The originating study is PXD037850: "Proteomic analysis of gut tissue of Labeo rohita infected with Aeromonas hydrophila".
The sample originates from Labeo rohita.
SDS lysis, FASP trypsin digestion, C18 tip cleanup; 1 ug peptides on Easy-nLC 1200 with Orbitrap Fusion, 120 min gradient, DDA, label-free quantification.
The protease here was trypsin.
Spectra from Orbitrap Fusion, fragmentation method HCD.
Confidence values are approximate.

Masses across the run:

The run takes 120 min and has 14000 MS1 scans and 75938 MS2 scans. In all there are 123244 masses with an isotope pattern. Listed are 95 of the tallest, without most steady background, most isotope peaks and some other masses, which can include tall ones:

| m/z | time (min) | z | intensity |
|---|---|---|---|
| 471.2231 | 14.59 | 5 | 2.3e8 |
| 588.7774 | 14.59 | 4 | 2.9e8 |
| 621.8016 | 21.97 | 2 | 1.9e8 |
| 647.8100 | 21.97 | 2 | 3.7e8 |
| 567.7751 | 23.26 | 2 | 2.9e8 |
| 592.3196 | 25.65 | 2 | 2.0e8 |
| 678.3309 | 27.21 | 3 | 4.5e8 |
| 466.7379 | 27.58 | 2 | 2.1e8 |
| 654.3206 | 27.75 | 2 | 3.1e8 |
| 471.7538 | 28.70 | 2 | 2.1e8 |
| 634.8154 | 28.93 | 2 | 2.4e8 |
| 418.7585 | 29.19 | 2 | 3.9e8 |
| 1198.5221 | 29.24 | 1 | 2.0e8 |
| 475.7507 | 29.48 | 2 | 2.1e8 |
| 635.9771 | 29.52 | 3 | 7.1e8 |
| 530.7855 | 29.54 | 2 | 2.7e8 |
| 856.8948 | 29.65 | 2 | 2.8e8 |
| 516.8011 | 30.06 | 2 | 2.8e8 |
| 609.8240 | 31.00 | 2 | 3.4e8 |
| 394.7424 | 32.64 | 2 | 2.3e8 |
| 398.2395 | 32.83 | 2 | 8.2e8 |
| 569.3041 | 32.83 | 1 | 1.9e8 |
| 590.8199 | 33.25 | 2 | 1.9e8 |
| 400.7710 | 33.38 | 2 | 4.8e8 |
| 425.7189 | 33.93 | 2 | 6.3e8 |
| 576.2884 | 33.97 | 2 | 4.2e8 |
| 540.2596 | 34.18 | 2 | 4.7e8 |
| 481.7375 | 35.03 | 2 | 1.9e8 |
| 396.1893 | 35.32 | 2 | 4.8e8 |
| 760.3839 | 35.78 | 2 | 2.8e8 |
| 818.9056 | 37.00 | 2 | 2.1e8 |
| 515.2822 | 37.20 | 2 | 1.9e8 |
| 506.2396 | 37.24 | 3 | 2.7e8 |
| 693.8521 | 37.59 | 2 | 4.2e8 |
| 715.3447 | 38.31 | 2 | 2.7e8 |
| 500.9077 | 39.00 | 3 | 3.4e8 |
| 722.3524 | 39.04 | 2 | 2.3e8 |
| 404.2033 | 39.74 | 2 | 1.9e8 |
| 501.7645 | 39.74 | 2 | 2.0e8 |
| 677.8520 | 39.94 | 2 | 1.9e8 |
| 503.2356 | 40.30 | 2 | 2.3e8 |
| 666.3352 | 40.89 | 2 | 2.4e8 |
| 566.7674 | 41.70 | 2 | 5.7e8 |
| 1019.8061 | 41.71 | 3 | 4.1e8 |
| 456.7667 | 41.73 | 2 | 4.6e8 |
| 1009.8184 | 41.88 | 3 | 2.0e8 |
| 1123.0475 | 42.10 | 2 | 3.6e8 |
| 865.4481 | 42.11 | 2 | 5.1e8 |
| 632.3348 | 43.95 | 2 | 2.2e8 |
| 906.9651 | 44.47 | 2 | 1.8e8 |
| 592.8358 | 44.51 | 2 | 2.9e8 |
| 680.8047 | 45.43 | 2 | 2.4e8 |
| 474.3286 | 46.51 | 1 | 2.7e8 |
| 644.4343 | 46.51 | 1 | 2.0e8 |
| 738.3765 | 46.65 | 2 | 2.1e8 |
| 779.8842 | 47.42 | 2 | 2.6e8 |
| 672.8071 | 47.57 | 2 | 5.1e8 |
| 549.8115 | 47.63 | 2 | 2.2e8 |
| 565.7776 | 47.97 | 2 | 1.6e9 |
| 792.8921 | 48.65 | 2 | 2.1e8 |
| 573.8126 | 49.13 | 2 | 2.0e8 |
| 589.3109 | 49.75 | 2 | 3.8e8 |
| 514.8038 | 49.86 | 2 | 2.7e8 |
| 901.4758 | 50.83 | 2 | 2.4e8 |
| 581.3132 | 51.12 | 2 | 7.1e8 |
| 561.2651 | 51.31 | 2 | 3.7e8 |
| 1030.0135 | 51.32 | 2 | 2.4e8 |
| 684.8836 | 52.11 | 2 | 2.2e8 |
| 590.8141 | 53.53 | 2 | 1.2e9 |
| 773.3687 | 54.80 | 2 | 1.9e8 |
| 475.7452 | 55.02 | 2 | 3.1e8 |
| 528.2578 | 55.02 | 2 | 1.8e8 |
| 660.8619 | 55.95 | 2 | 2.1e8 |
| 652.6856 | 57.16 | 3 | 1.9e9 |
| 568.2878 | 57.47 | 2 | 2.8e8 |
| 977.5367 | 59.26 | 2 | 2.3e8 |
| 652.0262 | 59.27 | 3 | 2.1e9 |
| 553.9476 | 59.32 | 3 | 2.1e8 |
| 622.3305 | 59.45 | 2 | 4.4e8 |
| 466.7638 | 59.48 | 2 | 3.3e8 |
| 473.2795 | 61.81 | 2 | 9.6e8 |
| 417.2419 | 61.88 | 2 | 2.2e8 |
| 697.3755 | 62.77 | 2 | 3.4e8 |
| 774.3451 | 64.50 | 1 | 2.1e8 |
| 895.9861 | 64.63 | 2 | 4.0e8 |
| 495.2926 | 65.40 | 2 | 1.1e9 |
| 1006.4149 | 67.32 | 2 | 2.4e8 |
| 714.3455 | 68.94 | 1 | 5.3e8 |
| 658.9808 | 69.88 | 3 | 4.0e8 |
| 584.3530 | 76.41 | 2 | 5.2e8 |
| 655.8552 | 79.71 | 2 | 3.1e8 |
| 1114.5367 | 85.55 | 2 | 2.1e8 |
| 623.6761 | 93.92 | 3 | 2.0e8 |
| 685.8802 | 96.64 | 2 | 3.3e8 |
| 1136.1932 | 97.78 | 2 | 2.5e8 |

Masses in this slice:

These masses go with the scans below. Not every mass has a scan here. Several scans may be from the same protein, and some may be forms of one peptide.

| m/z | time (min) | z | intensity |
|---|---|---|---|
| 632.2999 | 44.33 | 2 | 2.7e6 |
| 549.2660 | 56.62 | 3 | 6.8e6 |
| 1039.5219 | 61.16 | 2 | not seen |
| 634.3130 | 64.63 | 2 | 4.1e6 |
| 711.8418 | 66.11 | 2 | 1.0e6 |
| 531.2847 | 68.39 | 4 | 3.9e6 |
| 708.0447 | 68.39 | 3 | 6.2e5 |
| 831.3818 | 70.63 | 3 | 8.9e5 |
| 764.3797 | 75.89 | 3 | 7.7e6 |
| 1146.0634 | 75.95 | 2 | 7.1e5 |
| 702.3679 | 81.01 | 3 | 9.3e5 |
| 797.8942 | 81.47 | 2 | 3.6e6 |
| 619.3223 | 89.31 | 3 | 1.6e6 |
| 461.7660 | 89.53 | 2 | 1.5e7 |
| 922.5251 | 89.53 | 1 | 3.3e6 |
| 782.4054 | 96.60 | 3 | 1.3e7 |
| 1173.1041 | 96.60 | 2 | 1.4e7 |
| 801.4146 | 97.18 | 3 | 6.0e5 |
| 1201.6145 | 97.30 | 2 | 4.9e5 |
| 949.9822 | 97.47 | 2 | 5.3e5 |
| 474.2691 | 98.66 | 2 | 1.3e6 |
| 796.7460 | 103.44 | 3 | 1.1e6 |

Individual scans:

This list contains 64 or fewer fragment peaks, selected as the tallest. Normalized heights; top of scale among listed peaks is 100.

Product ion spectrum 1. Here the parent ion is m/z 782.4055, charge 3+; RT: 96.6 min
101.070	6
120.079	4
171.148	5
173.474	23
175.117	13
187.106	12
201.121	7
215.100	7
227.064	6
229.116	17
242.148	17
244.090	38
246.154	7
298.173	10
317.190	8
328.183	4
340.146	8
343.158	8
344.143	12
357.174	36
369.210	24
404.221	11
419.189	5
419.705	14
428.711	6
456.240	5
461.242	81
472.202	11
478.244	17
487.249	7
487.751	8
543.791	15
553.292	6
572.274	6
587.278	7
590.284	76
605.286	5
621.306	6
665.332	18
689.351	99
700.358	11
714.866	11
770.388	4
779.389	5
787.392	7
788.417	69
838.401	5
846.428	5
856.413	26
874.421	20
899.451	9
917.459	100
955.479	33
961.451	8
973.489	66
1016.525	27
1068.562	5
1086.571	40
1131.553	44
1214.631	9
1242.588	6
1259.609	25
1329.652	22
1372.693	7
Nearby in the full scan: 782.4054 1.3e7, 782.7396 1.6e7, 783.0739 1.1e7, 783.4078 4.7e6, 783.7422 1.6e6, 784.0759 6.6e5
Putative peptide: TPVAPSFSSVIQDVEVVEGSAAR
Match confidence: 0.95
Other candidates: n/a
Protein: Myosin light chain kinase, smooth muscle (ROHU_036044, A0A498NP17)
Annotation: [(175.117, "y1"), (246.154, "y2"), (317.190, "y3"), (404.221, "y4"), (461.242, "y5"), (590.284, "y6"), (689.351, "y7"), (788.417, "y8"), (917.459, "y9"), (1016.525, "y10"), (1131.553, "y11"), (1259.609, "y12"), (1372.693, "y13"), (298.173, "b3"), (369.210, "b4"), (553.292, "b6"), (700.358, "b7"), (787.392, "b8"), (874.421, "b9"), (973.489, "b10"), (1086.571, "b11"), (1214.631, "b12"), (1329.652, "b13"), (572.274, "y6-18"), (899.451, "y9-18"), (1242.588, "y12-17"), (621.306, "y12-18^2"), (856.413, "b9-18"), (955.479, "b10-18"), (1068.562, "b11-18"), (846.428, "a9"), (187.106, "internal SV"), (201.121, "internal VE-28"), (215.100, "internal DV"), (229.116, "internal VE"), (242.148, "internal IQ"), (244.090, "internal QD"), (328.183, "internal VEV"), (343.158, "internal QDV"), (344.143, "internal DVE"), (357.174, "internal IQD"), (419.189, "internal PSFS"), (456.240, "internal VIQD"), (472.202, "internal QDVE"), (605.286, "internal PSFSSV"), (101.070, "imm Q"), (120.079, "imm F")]

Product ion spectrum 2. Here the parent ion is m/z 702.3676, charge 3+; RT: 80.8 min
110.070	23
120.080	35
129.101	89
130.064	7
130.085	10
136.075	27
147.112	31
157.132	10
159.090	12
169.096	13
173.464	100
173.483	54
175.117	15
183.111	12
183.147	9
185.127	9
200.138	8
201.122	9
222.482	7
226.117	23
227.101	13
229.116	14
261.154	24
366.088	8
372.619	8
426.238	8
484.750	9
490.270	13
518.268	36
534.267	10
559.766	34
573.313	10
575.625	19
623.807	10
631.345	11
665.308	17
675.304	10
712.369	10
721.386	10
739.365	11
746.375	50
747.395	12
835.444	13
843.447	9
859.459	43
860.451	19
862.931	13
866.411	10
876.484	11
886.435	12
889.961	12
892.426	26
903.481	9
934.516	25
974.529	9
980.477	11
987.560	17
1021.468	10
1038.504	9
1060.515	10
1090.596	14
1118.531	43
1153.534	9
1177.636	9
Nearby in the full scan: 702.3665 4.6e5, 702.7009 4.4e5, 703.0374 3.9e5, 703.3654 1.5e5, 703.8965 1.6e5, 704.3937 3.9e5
Putative peptide: (-17.03)-QGIVHLDLKPENIMC(+57.02)INK
Match confidence: 0.99
Other candidates: n/a
Protein: Myosin light chain kinase, smooth muscle (ROHU_036044, A0A498NP17)
Annotation: [(147.112, "y1"), (261.154, "y2"), (534.267, "y4"), (665.308, "y5"), (892.426, "y7"), (1021.468, "y8"), (1118.531, "y9"), (559.766, "y9^2"), (623.807, "y10^2"), (862.931, "y14^2"), (518.268, "b5"), (631.345, "b6"), (746.375, "b7"), (859.459, "b8"), (987.560, "b9"), (866.411, "b15^2"), (129.101, "y1-18"), (130.085, "y1-17"), (903.481, "y15-18^2"), (712.369, "b13-17^2"), (490.270, "a5"), (110.070, "imm H")]

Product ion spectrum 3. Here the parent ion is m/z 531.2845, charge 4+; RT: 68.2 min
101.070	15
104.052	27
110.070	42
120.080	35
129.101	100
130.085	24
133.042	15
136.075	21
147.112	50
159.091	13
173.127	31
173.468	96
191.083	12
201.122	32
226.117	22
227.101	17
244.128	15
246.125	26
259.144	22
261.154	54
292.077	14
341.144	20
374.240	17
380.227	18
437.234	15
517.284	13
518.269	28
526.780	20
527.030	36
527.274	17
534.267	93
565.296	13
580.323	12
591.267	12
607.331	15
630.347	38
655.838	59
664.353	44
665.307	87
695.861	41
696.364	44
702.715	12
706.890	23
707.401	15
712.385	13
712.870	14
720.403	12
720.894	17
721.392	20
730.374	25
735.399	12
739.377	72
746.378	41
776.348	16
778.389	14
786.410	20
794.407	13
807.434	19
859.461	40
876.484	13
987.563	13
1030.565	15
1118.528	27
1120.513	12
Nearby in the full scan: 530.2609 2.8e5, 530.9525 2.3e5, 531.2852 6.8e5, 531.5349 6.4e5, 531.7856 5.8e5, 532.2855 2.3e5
Against scan 2, this peptide measures about 17.03 Da heavier. Recurring here: that scan's y1, y2, y4, y5 and y9. Shifted by that mass: that scan's b8 to 876.484.
Putative peptide: QGIVHLDLKPENIMC(+57.02)INK
Match confidence: 0.99
Other candidates: n/a
Protein: Myosin light chain kinase, smooth muscle (ROHU_036044, A0A498NP17)
Annotation: [(147.112, "y1"), (261.154, "y2"), (374.240, "y3"), (534.267, "y4"), (665.307, "y5"), (778.389, "y6"), (1118.528, "y9"), (794.407, "y13^2"), (876.484, "b8"), (129.101, "y1-18"), (130.085, "y1-17"), (244.128, "y2-17"), (380.227, "b4-18"), (517.284, "b5-18"), (518.269, "b5-17"), (259.144, "b5-18^2"), (746.378, "b7-17"), (859.461, "b8-17"), (987.563, "b9-17"), (607.331, "b11-17^2"), (664.353, "b12-17^2"), (720.403, "b13-18^2"), (720.894, "b13-17^2"), (786.410, "b14-17^2"), (101.070, "a1"), (526.780, "prec-18^4"), (527.030, "prec-17^4"), (227.101, "internal PE"), (292.077, "internal MC(+57.02)"), (341.144, "internal PEN"), (104.052, "imm M"), (110.070, "imm H"), (133.042, "imm C(cam)"), (721.392, "b13-17^2+i")]

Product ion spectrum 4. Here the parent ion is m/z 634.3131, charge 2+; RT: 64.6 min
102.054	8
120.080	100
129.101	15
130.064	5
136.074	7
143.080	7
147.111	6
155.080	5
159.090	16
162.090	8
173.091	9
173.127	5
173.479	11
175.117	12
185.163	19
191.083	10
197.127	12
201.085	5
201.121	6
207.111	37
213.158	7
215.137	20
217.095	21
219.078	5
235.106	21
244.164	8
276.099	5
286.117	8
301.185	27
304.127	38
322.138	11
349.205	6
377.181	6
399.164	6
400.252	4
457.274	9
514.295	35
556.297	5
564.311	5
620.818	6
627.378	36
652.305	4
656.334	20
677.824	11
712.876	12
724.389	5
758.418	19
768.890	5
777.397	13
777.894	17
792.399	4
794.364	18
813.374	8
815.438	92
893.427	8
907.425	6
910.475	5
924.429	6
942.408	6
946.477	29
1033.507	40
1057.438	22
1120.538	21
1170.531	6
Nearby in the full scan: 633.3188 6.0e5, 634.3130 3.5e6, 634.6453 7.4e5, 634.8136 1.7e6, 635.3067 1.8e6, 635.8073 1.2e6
Putative peptide: FSSMGMLGGVGPK
Match confidence: 0.99
Other candidates: n/a
Protein: Myosin light chain kinase, smooth muscle (ROHU_036044, A0A498NP17)
Annotation: [(147.111, "y1"), (244.164, "y2"), (301.185, "y3"), (400.252, "y4"), (457.274, "y5"), (514.295, "y6"), (627.378, "y7"), (758.418, "y8"), (815.438, "y9"), (946.477, "y10"), (1033.507, "y11"), (1120.538, "y12"), (235.106, "b2"), (322.138, "b3"), (129.101, "y1-18"), (217.095, "b2-18"), (304.127, "b3-18"), (207.111, "a2"), (155.080, "internal GP"), (191.083, "internal SM-28"), (219.078, "internal SM"), (276.099, "internal SMG"), (120.080, "imm F")]

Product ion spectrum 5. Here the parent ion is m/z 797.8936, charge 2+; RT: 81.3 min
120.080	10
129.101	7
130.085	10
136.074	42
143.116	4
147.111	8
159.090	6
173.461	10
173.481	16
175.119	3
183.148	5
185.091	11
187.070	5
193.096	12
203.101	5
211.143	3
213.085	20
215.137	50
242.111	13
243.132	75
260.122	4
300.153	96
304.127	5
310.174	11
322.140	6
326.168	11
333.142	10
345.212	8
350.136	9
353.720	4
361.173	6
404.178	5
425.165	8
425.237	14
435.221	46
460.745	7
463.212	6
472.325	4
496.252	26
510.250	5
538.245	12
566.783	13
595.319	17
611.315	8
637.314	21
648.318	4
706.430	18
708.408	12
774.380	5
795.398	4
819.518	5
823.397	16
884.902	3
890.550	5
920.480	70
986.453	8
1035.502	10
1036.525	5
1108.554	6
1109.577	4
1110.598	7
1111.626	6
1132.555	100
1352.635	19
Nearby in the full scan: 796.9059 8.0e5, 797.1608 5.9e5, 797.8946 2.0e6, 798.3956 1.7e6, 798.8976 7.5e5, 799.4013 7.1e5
Putative peptide: IEGYPDPDIVWYK
Match confidence: 0.98
Other candidates: n/a
Protein: Myosin light chain kinase, smooth muscle (ROHU_036044, A0A498NP17)
Annotation: [(147.111, "y1"), (310.174, "y2"), (496.252, "y3"), (595.319, "y4"), (708.408, "y5"), (920.480, "y7"), (460.745, "y7^2"), (1035.502, "y8"), (1132.555, "y9"), (566.783, "y9^2"), (648.318, "y10^2"), (1352.635, "y11"), (243.132, "b2"), (300.153, "b3"), (463.212, "b4"), (129.101, "y1-18"), (130.085, "y1-17"), (215.137, "a2"), (435.221, "a4"), (185.091, "internal PD-28"), (187.070, "internal EG"), (213.085, "internal PD"), (326.168, "internal PDI"), (425.165, "internal PDPD"), (425.237, "internal PDIV"), (538.245, "internal PDPDI"), (611.315, "internal PDIVW"), (637.314, "internal PDPDIV"), (774.380, "internal PDIVWY"), (136.074, "imm Y"), (159.090, "imm W")]

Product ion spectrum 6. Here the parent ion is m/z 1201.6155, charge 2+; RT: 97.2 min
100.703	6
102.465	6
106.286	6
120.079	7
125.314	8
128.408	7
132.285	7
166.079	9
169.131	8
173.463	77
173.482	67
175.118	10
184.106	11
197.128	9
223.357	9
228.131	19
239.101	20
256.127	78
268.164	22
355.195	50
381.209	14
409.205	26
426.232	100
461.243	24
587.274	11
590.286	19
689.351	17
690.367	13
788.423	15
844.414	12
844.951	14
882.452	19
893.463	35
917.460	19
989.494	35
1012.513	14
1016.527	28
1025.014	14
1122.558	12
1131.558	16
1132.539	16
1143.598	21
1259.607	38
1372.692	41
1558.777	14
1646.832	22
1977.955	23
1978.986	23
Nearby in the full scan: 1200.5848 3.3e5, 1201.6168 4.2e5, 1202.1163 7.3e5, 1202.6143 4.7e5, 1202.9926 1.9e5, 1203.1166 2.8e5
Relative to scan 1, the neutral mass is about 57.02 Da heavier. The peaks in common include scan 1's y6, y7, y8, y9, y10, y11, y12 and y13. Shifted by that mass: scan 1's b3 to 355.195, b4 to 426.232, b8 to 844.414, b11 to 1143.598.
Putative peptide: (+57.02)-TPVAPSFSSVIQDVEVVEGSAAR
Match confidence: 0.85
Other candidates: n/a
Protein: Myosin light chain kinase, smooth muscle (ROHU_036044, A0A498NP17)
Annotation: [(175.118, "y1"), (461.243, "y5"), (590.286, "y6"), (689.351, "y7"), (788.423, "y8"), (917.460, "y9"), (1016.527, "y10"), (1131.558, "y11"), (1259.607, "y12"), (1372.692, "y13"), (1558.777, "y15"), (1122.558, "y22^2"), (256.127, "b2"), (355.195, "b3"), (426.232, "b4"), (844.414, "b8"), (1143.598, "b11"), (1012.513, "b10-18"), (228.131, "a2"), (169.131, "internal PV-28"), (197.128, "internal PV"), (268.164, "internal PVA"), (120.079, "imm F")]

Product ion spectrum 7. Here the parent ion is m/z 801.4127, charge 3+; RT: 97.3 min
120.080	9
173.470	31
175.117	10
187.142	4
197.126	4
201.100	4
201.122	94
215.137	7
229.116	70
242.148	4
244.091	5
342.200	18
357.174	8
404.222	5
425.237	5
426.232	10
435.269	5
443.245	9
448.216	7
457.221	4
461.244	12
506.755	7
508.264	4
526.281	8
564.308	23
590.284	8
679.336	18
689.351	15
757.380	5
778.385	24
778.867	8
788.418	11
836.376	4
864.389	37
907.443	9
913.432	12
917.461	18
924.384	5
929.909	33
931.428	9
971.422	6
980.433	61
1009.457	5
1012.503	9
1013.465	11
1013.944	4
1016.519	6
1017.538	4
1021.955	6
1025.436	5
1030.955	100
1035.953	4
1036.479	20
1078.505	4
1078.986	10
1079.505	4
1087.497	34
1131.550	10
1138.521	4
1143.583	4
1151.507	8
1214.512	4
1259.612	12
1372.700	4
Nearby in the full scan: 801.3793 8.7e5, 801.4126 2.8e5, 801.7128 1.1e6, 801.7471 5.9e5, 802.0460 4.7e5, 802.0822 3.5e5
The same neutral mass as scan 6, at another charge and at about the same time. Recurring here: that scan's y6, y7, y8, y9, y10, y11, y12 and y13.
Putative peptide: (+57.02)-TPVAPSFSSVIQDVEVVEGSAAR
Match confidence: 0.65
Other candidates: n/a
Protein: Myosin light chain kinase, smooth muscle (ROHU_036044, A0A498NP17), if the peptide is right
Annotation: [(175.117, "y1"), (404.222, "y4"), (461.244, "y5"), (590.284, "y6"), (689.351, "y7"), (788.418, "y8"), (917.461, "y9"), (1016.519, "y10"), (1131.550, "y11"), (1259.612, "y12"), (1372.700, "y13"), (426.232, "b4"), (757.380, "b7"), (1143.583, "b11"), (913.432, "b9-18"), (1012.503, "b10-18"), (120.080, "imm F")]

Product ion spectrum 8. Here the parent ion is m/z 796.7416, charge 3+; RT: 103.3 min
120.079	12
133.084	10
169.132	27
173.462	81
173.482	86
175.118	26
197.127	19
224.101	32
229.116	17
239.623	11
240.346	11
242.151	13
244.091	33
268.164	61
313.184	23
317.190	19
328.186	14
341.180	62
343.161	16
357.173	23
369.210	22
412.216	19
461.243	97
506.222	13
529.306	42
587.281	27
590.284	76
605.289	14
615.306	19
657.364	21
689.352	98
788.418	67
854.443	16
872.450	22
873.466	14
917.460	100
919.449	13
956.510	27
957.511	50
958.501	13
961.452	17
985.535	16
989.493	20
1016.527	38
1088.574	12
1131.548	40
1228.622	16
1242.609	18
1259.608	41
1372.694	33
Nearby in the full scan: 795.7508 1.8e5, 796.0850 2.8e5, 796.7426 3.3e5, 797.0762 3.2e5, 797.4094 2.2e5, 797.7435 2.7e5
Relative to scan 6, the neutral mass is about 14.01 Da lighter. Recurring here: that scan's y6, y7, y8, y9, y10, y11, y12 and y13. Shifted by that mass: scan 6's b3 to 341.180, b4 to 412.216.
Putative peptide: (+43.01)-TPVAPSFSSVIQDVEVVEGSAAR
Match confidence: 0.90
Other candidates: n/a
Protein: Myosin light chain kinase, smooth muscle (ROHU_036044, A0A498NP17)
Annotation: [(175.118, "y1"), (317.190, "y3"), (461.243, "y5"), (590.284, "y6"), (689.352, "y7"), (788.418, "y8"), (917.460, "y9"), (1016.527, "y10"), (1131.548, "y11"), (1259.608, "y12"), (1372.694, "y13"), (341.180, "b3"), (412.216, "b4"), (224.101, "b2-18"), (313.184, "a3"), (169.132, "internal PV-28"), (197.127, "internal PV"), (229.116, "internal VE"), (244.091, "internal QD"), (268.164, "internal PVA"), (328.186, "internal VEV"), (343.161, "internal QDV"), (357.173, "internal IQD"), (506.222, "internal PSFSS"), (605.289, "internal PSFSSV"), (120.079, "imm F")]

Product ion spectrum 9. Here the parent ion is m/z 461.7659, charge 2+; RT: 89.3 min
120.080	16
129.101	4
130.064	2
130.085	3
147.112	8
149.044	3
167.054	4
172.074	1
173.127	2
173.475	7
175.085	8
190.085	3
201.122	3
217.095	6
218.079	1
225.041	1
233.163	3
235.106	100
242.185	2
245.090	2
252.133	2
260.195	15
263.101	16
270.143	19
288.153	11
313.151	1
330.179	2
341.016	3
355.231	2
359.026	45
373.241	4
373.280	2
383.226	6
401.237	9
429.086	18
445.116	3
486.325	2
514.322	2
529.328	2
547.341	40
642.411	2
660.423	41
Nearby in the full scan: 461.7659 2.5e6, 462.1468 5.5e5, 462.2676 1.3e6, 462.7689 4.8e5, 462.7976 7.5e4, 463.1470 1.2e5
Putative peptide: DFISSLLK
Match confidence: 0.99
Other candidates: n/a
Protein: Myosin light chain kinase, smooth muscle (ROHU_036044, A0A498NP17)
Annotation: [(147.112, "y1"), (260.195, "y2"), (373.280, "y3"), (547.341, "y5"), (660.423, "y6"), (263.101, "b2"), (129.101, "y1-18"), (130.085, "y1-17"), (242.185, "y2-18"), (529.328, "y5-18"), (642.411, "y6-18"), (245.090, "b2-18"), (235.106, "a2"), (173.127, "internal IS-28"), (201.122, "internal IS"), (270.143, "internal ISS-18"), (288.153, "internal ISS"), (401.237, "internal ISSL"), (120.080, "imm F")]

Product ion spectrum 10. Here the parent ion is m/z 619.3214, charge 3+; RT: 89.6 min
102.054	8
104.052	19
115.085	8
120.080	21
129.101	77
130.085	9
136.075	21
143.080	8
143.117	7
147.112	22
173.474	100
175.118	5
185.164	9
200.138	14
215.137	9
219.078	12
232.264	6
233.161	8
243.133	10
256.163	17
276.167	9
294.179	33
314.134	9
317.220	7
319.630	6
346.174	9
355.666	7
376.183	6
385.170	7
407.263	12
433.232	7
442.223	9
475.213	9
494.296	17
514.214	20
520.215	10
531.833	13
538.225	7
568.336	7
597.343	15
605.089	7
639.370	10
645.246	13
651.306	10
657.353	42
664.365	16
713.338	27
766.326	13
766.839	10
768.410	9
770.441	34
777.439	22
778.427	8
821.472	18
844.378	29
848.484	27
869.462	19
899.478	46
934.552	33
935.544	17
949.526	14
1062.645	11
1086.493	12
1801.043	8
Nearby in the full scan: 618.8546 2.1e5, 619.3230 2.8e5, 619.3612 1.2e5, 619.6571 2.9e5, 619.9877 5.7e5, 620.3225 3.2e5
Putative peptide: AKPTDAEMLEIYSLFK
Match confidence: 0.99
Other candidates: n/a
Protein: Acyl-CoA-binding protein (ROHU_032498, A0A498LFM5)
Annotation: [(147.112, "y1"), (294.179, "y2"), (407.263, "y3"), (494.296, "y4"), (657.353, "y5"), (770.441, "y6"), (899.478, "y7"), (200.138, "b2"), (713.338, "b7"), (844.378, "b8"), (1086.493, "b10"), (129.101, "y1-18"), (130.085, "y1-17"), (276.167, "y2-18"), (314.134, "internal PTD"), (385.170, "internal PTDA"), (442.223, "internal KPTD"), (514.214, "internal PTDAE"), (645.246, "internal PTDAEM"), (102.054, "imm E"), (104.052, "imm M"), (120.080, "imm F"), (136.075, "imm Y")]
Probable second peptide in the scan: M(+15.99)AATFIGNSTAIQELFK [z=3] - b2 219.078, b5 538.225, y5 664.365, y6 777.439, y7 848.484, y8 949.526

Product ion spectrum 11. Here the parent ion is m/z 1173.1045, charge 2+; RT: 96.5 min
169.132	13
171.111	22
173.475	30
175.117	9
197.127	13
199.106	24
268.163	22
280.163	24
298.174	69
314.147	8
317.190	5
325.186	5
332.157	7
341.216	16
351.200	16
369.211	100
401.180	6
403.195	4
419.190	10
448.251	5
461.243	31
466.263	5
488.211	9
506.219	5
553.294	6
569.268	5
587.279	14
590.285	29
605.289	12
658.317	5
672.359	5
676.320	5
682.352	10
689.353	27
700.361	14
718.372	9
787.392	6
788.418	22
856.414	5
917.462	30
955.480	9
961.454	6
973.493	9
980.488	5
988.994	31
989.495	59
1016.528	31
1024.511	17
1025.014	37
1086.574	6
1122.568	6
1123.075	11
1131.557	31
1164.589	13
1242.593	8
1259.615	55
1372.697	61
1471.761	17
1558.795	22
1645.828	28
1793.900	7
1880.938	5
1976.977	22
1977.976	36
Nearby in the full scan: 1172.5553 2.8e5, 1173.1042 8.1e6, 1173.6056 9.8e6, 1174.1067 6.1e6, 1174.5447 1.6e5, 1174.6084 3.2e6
The same neutral mass as scan 1, at another charge and at about the same time. Recurring here: that scan's y6, y7, y8, y9, y10, y11, y12 and y13.
Putative peptide: TPVAPSFSSVIQDVEVVEGSAAR
Match confidence: 0.99
Other candidates: n/a
Protein: Myosin light chain kinase, smooth muscle (ROHU_036044, A0A498NP17)
Annotation: [(175.117, "y1"), (317.190, "y3"), (461.243, "y5"), (590.285, "y6"), (689.353, "y7"), (788.418, "y8"), (917.462, "y9"), (1016.528, "y10"), (1131.557, "y11"), (1259.615, "y12"), (1372.697, "y13"), (1471.761, "y14"), (1558.795, "y15"), (1645.828, "y16"), (1976.977, "y19"), (988.994, "y19^2"), (1024.511, "y20^2"), (1122.568, "y22^2"), (199.106, "b2"), (298.174, "b3"), (369.211, "b4"), (466.263, "b5"), (553.294, "b6"), (700.361, "b7"), (787.392, "b8"), (973.493, "b10"), (1086.574, "b11"), (1242.593, "y12-17"), (980.488, "y19-17^2"), (280.163, "b3-18"), (351.200, "b4-18"), (448.251, "b5-18"), (682.352, "b7-18"), (856.414, "b9-18"), (955.480, "b10-18"), (171.111, "a2"), (341.216, "a4"), (1164.589, "prec-17^2"), (169.132, "internal PV-28"), (197.127, "internal PV"), (268.163, "internal PVA"), (314.147, "internal PSF-18"), (332.157, "internal PSF"), (403.195, "internal APSF"), (419.190, "internal PSFS"), (506.219, "internal PSFSS"), (605.289, "internal PSFSSV"), (989.495, "y19^2+i"), (1025.014, "y20^2+i"), (1123.075, "y22^2+i"), (1977.976, "y19+i")]

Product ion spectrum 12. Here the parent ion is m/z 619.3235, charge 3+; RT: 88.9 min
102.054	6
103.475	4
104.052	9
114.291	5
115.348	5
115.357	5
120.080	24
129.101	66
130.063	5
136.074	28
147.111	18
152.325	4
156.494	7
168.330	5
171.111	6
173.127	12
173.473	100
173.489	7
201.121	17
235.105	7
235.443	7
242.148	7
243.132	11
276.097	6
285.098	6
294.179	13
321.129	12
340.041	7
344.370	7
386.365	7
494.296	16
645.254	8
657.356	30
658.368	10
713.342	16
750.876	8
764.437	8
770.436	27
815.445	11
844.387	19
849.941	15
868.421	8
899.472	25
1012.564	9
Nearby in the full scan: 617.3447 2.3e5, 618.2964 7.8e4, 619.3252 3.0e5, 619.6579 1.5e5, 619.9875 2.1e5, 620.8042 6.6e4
Same precursor as scan 10. Recurring here: scan 10's b7, b8, y1, y2, y4, y5, y6 and y7.
Putative peptide: AKPTDAEMLEIYSLFK
Match confidence: 0.99
Other candidates: n/a
Protein: Acyl-CoA-binding protein (ROHU_032498, A0A498LFM5)
Annotation: [(147.111, "y1"), (294.179, "y2"), (494.296, "y4"), (657.356, "y5"), (770.436, "y6"), (899.472, "y7"), (1012.564, "y8"), (713.342, "b7"), (844.387, "b8"), (129.101, "y1-18"), (645.254, "internal PTDAEM"), (102.054, "imm E"), (104.052, "imm M"), (120.080, "imm F"), (136.074, "imm Y")]

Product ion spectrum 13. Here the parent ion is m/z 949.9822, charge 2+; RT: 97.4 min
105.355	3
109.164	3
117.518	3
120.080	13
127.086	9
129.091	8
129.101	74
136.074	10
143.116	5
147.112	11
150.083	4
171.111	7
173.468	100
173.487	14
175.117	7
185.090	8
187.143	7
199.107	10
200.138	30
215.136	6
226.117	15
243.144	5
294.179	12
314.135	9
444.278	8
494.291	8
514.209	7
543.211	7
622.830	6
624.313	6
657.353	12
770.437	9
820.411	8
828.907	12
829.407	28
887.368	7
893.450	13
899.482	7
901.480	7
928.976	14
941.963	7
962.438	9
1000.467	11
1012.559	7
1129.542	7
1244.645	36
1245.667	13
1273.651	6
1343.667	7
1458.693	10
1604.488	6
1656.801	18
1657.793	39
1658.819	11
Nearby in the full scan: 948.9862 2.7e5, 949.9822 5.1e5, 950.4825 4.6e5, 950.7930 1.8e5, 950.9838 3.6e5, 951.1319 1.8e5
Against scan 12, the neutral mass is about 43.00 Da heavier. Recurring here: scan 12's y1, y2, y4, y5, y6, y7 and y8.
Putative peptide: (+43.01)-AKPTDAEMLEIYSLFK
Match confidence: 0.85
Other candidates: n/a
Protein: Acyl-CoA-binding protein (ROHU_032498, A0A498LFM5)
Annotation: [(147.112, "y1"), (294.179, "y2"), (494.291, "y4"), (657.353, "y5"), (770.437, "y6"), (899.482, "y7"), (1012.559, "y8"), (1343.667, "y11"), (1458.693, "y12"), (1656.801, "y14"), (828.907, "y14^2"), (243.144, "b2"), (1000.467, "b9"), (129.101, "y1-18"), (226.117, "b2-17"), (514.209, "internal PTDAE"), (120.080, "imm F"), (136.074, "imm Y")]

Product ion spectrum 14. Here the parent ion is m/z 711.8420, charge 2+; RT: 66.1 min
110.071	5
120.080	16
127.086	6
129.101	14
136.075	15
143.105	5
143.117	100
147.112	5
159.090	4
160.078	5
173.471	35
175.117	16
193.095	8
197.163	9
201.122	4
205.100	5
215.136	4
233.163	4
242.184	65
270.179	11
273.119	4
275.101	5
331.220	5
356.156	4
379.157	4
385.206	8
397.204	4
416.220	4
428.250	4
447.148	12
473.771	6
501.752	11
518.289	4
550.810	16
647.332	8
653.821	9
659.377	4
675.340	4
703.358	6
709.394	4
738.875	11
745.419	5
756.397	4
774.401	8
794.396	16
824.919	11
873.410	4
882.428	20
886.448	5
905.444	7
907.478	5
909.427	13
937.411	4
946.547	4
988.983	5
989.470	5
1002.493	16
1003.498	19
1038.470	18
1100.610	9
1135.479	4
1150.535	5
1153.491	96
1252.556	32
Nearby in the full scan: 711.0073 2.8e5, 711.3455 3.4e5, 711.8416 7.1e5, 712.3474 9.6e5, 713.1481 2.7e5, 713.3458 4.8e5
Putative peptide: (+57.02)-IVDEDFELTER
Match confidence: 0.75
Other candidates: n/a
Protein: Myosin light chain kinase, smooth muscle (ROHU_036044, A0A498NP17), if the peptide is right
Annotation: [(175.117, "y1"), (518.289, "y4"), (647.332, "y5"), (794.396, "y6"), (909.427, "y7"), (1038.470, "y8"), (1153.491, "y9"), (1252.556, "y10"), (270.179, "b2"), (385.206, "b3"), (1135.479, "y9-18"), (143.117, "a1"), (242.184, "a2"), (215.136, "internal LT"), (120.080, "imm F")]

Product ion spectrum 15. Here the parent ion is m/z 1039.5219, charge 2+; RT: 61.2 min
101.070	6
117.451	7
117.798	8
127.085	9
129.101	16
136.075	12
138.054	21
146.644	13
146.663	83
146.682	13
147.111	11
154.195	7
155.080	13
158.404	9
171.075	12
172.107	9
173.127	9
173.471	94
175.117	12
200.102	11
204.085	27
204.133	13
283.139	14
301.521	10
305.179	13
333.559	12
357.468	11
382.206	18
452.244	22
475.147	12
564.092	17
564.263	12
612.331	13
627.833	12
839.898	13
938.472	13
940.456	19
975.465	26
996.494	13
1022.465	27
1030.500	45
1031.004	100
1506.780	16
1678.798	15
Putative peptide: QATVGDVNTARPGMLDFTGK
Match confidence: 0.90
Other candidates: n/a
Protein: Acyl-CoA-binding protein (ROHU_032498, A0A498LFM5)
Annotation: [(147.111, "y1"), (204.133, "y2"), (305.179, "y3"), (452.244, "y4"), (1506.780, "y14"), (1678.798, "y16"), (839.898, "y16^2"), (975.465, "y19^2"), (200.102, "b2"), (129.101, "y1-18"), (283.139, "b3-18"), (382.206, "b4-18"), (101.070, "a1"), (172.107, "a2"), (1030.500, "prec-18^2"), (1031.004, "prec-17^2")]

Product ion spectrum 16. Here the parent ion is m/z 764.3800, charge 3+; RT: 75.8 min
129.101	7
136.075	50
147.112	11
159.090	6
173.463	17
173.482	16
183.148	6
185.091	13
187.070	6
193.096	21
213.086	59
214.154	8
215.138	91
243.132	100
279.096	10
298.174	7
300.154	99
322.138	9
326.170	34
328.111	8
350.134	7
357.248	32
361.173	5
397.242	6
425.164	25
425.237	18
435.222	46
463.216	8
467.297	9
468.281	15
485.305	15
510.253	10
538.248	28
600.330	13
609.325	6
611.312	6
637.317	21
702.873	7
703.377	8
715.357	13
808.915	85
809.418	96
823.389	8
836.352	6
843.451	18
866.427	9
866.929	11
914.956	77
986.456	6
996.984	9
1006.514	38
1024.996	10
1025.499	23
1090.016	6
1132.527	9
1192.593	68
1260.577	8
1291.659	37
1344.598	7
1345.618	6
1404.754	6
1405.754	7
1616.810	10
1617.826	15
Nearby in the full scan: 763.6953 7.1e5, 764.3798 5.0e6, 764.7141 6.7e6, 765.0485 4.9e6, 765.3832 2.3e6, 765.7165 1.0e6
Compared with scan 5, this peptide measures about 696.35 Da heavier. Shared peaks include scan 5's b2, b3, b4 and y1. Moved by the same mass: that scan's y2 to 1006.514 (y8 here), y3 to 1192.593 (y9 here), y4 to 1291.659 (y10 here), y5 to 1404.754 (y11 here), y7 to 1616.810 (y13 here).
Putative peptide: IEGYPDPDIVWYKDDQPIK
Match confidence: 0.98
Other candidates: n/a
Protein: Myosin light chain kinase, smooth muscle (ROHU_036044, A0A498NP17)
Annotation: [(147.112, "y1"), (357.248, "y3"), (485.305, "y4"), (600.330, "y5"), (715.357, "y6"), (843.451, "y7"), (1006.514, "y8"), (1192.593, "y9"), (1291.659, "y10"), (1404.754, "y11"), (702.873, "y11^2"), (1616.810, "y13"), (808.915, "y13^2"), (866.427, "y14^2"), (914.956, "y15^2"), (1024.996, "y17^2"), (243.132, "b2"), (300.154, "b3"), (463.216, "b4"), (129.101, "y1-18"), (467.297, "y4-18"), (468.281, "y4-17"), (215.138, "a2"), (435.222, "a4"), (185.091, "internal PD-28"), (187.070, "internal EG"), (213.086, "internal PD"), (326.170, "internal PDI"), (328.111, "internal DPD"), (350.134, "internal EGY"), (425.164, "internal PDPD"), (425.237, "internal PDIV"), (538.248, "internal PDPDI"), (611.312, "internal PDIVW"), (637.317, "internal PDPDIV"), (136.075, "imm Y"), (159.090, "imm W"), (703.377, "y11^2+i"), (809.418, "y13^2+i"), (866.929, "y14^2+i"), (1025.499, "y17^2+i"), (1405.754, "y11+i"), (1617.826, "y13+i")]

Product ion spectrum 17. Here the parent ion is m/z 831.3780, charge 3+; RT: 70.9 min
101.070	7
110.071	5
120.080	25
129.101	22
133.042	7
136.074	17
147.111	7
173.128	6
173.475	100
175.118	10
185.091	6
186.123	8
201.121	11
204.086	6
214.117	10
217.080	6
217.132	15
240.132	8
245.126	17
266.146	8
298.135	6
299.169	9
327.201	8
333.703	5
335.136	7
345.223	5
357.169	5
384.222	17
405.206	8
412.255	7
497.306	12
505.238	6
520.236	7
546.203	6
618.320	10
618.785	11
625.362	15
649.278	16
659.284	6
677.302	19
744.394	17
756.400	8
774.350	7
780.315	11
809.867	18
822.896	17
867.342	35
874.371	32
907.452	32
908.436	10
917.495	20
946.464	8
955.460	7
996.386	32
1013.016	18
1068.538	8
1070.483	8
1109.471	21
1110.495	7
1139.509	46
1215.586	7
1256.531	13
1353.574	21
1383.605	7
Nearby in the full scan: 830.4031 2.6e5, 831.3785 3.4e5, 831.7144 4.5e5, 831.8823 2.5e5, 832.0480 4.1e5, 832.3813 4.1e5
Putative peptide: KSSPTDEEPPAPFLESMEDETR
Match confidence: 0.99
Other candidates: n/a
Protein: Myosin light chain kinase, smooth muscle (ROHU_036044, A0A498NP17)
Annotation: [(175.118, "y1"), (405.206, "y3"), (520.236, "y4"), (649.278, "y5"), (780.315, "y6"), (867.342, "y7"), (996.386, "y8"), (1109.471, "y9"), (1256.531, "y10"), (1353.574, "y11"), (677.302, "y11^2"), (809.867, "y14^2"), (874.371, "b8"), (1139.509, "b11"), (618.785, "b12^2"), (266.146, "internal PPA"), (120.080, "imm F")]

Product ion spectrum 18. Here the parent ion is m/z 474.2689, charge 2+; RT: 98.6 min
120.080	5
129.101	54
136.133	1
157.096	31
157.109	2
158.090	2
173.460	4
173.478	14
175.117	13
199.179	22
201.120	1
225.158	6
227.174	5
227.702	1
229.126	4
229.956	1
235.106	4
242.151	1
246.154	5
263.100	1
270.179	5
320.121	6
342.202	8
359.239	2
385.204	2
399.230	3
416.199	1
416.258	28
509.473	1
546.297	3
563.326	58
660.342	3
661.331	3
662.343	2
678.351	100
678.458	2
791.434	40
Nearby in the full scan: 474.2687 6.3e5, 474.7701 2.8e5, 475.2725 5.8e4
Putative peptide: (+43.01)-LIDFGLAR
Match confidence: 0.85
Other candidates: n/a
Protein: Myosin light chain kinase, smooth muscle (ROHU_036044, A0A498NP17)
Annotation: [(175.117, "y1"), (246.154, "y2"), (359.239, "y3"), (416.258, "y4"), (563.326, "y5"), (678.351, "y6"), (791.434, "y7"), (157.096, "b1"), (270.179, "b2"), (385.204, "b3"), (158.090, "y1-17"), (229.126, "y2-17"), (399.230, "y4-17"), (546.297, "y5-17"), (660.342, "y6-18"), (661.331, "y6-17"), (129.101, "a1"), (235.106, "internal DF-28"), (263.100, "internal DF"), (320.121, "internal DFG"), (120.080, "imm F")]

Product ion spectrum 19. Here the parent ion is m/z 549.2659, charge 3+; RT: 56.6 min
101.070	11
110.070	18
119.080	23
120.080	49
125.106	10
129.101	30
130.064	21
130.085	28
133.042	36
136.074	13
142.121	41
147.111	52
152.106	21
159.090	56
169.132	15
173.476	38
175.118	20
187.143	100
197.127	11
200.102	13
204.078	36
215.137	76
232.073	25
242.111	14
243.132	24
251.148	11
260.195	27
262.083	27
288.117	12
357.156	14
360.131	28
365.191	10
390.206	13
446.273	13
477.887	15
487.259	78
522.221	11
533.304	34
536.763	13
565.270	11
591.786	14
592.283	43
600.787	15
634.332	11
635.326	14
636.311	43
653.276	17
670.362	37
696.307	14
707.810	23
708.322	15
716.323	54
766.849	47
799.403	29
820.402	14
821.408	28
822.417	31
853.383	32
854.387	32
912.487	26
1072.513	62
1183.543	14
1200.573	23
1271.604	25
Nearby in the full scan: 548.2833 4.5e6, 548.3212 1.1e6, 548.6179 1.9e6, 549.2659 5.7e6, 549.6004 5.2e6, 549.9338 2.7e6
Putative peptide: LTC(+57.02)AQC(+57.02)LEHSWLK
Match confidence: 0.99
Other candidates: n/a
Protein: Myosin light chain kinase, smooth muscle (ROHU_036044, A0A498NP17)
Annotation: [(147.111, "y1"), (260.195, "y2"), (446.273, "y3"), (533.304, "y4"), (670.362, "y5"), (799.403, "y6"), (912.487, "y7"), (1072.513, "y8"), (536.763, "y8^2"), (1200.573, "y9"), (600.787, "y9^2"), (1271.604, "y10"), (636.311, "y10^2"), (716.323, "y11^2"), (477.887, "y11^3"), (766.849, "y12^2"), (215.137, "b2"), (129.101, "y1-18"), (130.085, "y1-17"), (1183.543, "y9-17"), (591.786, "y9-18^2"), (592.283, "y9-17^2"), (707.810, "y11-17^2"), (197.127, "b2-18"), (357.156, "b3-18"), (187.143, "a2"), (200.102, "internal AQ"), (204.078, "internal C(+57.02)A-28"), (232.073, "internal C(+57.02)A"), (243.132, "internal LE"), (262.083, "internal TC(+57.02)"), (360.131, "internal C(+57.02)AQ"), (101.070, "imm Q"), (110.070, "imm H"), (133.042, "imm C(cam)"), (159.090, "imm W")]

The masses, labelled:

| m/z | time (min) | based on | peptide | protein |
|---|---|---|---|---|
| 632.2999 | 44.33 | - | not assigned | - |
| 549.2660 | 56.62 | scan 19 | LTC(+57.02)AQC(+57.02)LEHSWLK | Myosin light chain kinase, smooth muscle (A0A498NP17) |
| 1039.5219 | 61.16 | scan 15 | QATVGDVNTARPGMLDFTGK | Acyl-CoA-binding protein (A0A498LFM5) |
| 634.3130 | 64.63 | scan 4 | FSSMGMLGGVGPK | Myosin light chain kinase, smooth muscle (A0A498NP17) |
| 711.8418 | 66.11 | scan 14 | (+57.02)-IVDEDFELTER (uncertain) | Myosin light chain kinase, smooth muscle (A0A498NP17), if the peptide is right |
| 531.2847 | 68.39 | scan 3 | QGIVHLDLKPENIMC(+57.02)INK | Myosin light chain kinase, smooth muscle (A0A498NP17) |
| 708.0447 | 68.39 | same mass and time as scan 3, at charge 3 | QGIVHLDLKPENIMC(+57.02)INK | Myosin light chain kinase, smooth muscle (A0A498NP17) |
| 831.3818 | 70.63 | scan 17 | KSSPTDEEPPAPFLESMEDETR | Myosin light chain kinase, smooth muscle (A0A498NP17) |
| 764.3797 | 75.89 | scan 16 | IEGYPDPDIVWYKDDQPIK | Myosin light chain kinase, smooth muscle (A0A498NP17) |
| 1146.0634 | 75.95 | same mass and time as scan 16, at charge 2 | IEGYPDPDIVWYKDDQPIK | Myosin light chain kinase, smooth muscle (A0A498NP17) |
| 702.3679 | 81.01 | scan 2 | (-17.03)-QGIVHLDLKPENIMC(+57.02)INK | Myosin light chain kinase, smooth muscle (A0A498NP17) |
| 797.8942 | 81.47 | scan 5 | IEGYPDPDIVWYK | Myosin light chain kinase, smooth muscle (A0A498NP17) |
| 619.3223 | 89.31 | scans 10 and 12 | AKPTDAEMLEIYSLFK | Acyl-CoA-binding protein (A0A498LFM5) |
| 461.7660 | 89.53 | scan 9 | DFISSLLK | Myosin light chain kinase, smooth muscle (A0A498NP17) |
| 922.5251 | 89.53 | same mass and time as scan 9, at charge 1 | DFISSLLK | Myosin light chain kinase, smooth muscle (A0A498NP17) |
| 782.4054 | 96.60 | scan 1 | TPVAPSFSSVIQDVEVVEGSAAR | Myosin light chain kinase, smooth muscle (A0A498NP17) |
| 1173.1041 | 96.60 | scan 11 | TPVAPSFSSVIQDVEVVEGSAAR | Myosin light chain kinase, smooth muscle (A0A498NP17) |
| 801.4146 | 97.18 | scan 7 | (+57.02)-TPVAPSFSSVIQDVEVVEGSAAR (uncertain) | Myosin light chain kinase, smooth muscle (A0A498NP17), if the peptide is right |
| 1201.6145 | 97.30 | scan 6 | (+57.02)-TPVAPSFSSVIQDVEVVEGSAAR | Myosin light chain kinase, smooth muscle (A0A498NP17) |
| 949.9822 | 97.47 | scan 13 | (+43.01)-AKPTDAEMLEIYSLFK | Acyl-CoA-binding protein (A0A498LFM5) |
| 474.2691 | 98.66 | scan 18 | (+43.01)-LIDFGLAR | Myosin light chain kinase, smooth muscle (A0A498NP17) |
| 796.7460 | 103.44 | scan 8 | (+43.01)-TPVAPSFSSVIQDVEVVEGSAAR | Myosin light chain kinase, smooth muscle (A0A498NP17) |

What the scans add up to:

- Scans 1, 2, 3, 4, 5, 6, 8, 9, 11, 16, 17, 18 and 19: 9 peptides of Myosin light chain kinase, smooth muscle (ROHU_036044, A0A498NP17). These scans cover residues 577-594, 601-608, 692-699, 706-718, 756-813 and 818-836 of its 909 residues. Scans 7 and 14 may belong here too.
- Scans 10, 12, 13 and 15: 2 peptides of Acyl-CoA-binding protein (ROHU_032498, A0A498LFM5). These scans cover residues 18-53 of its 87 residues.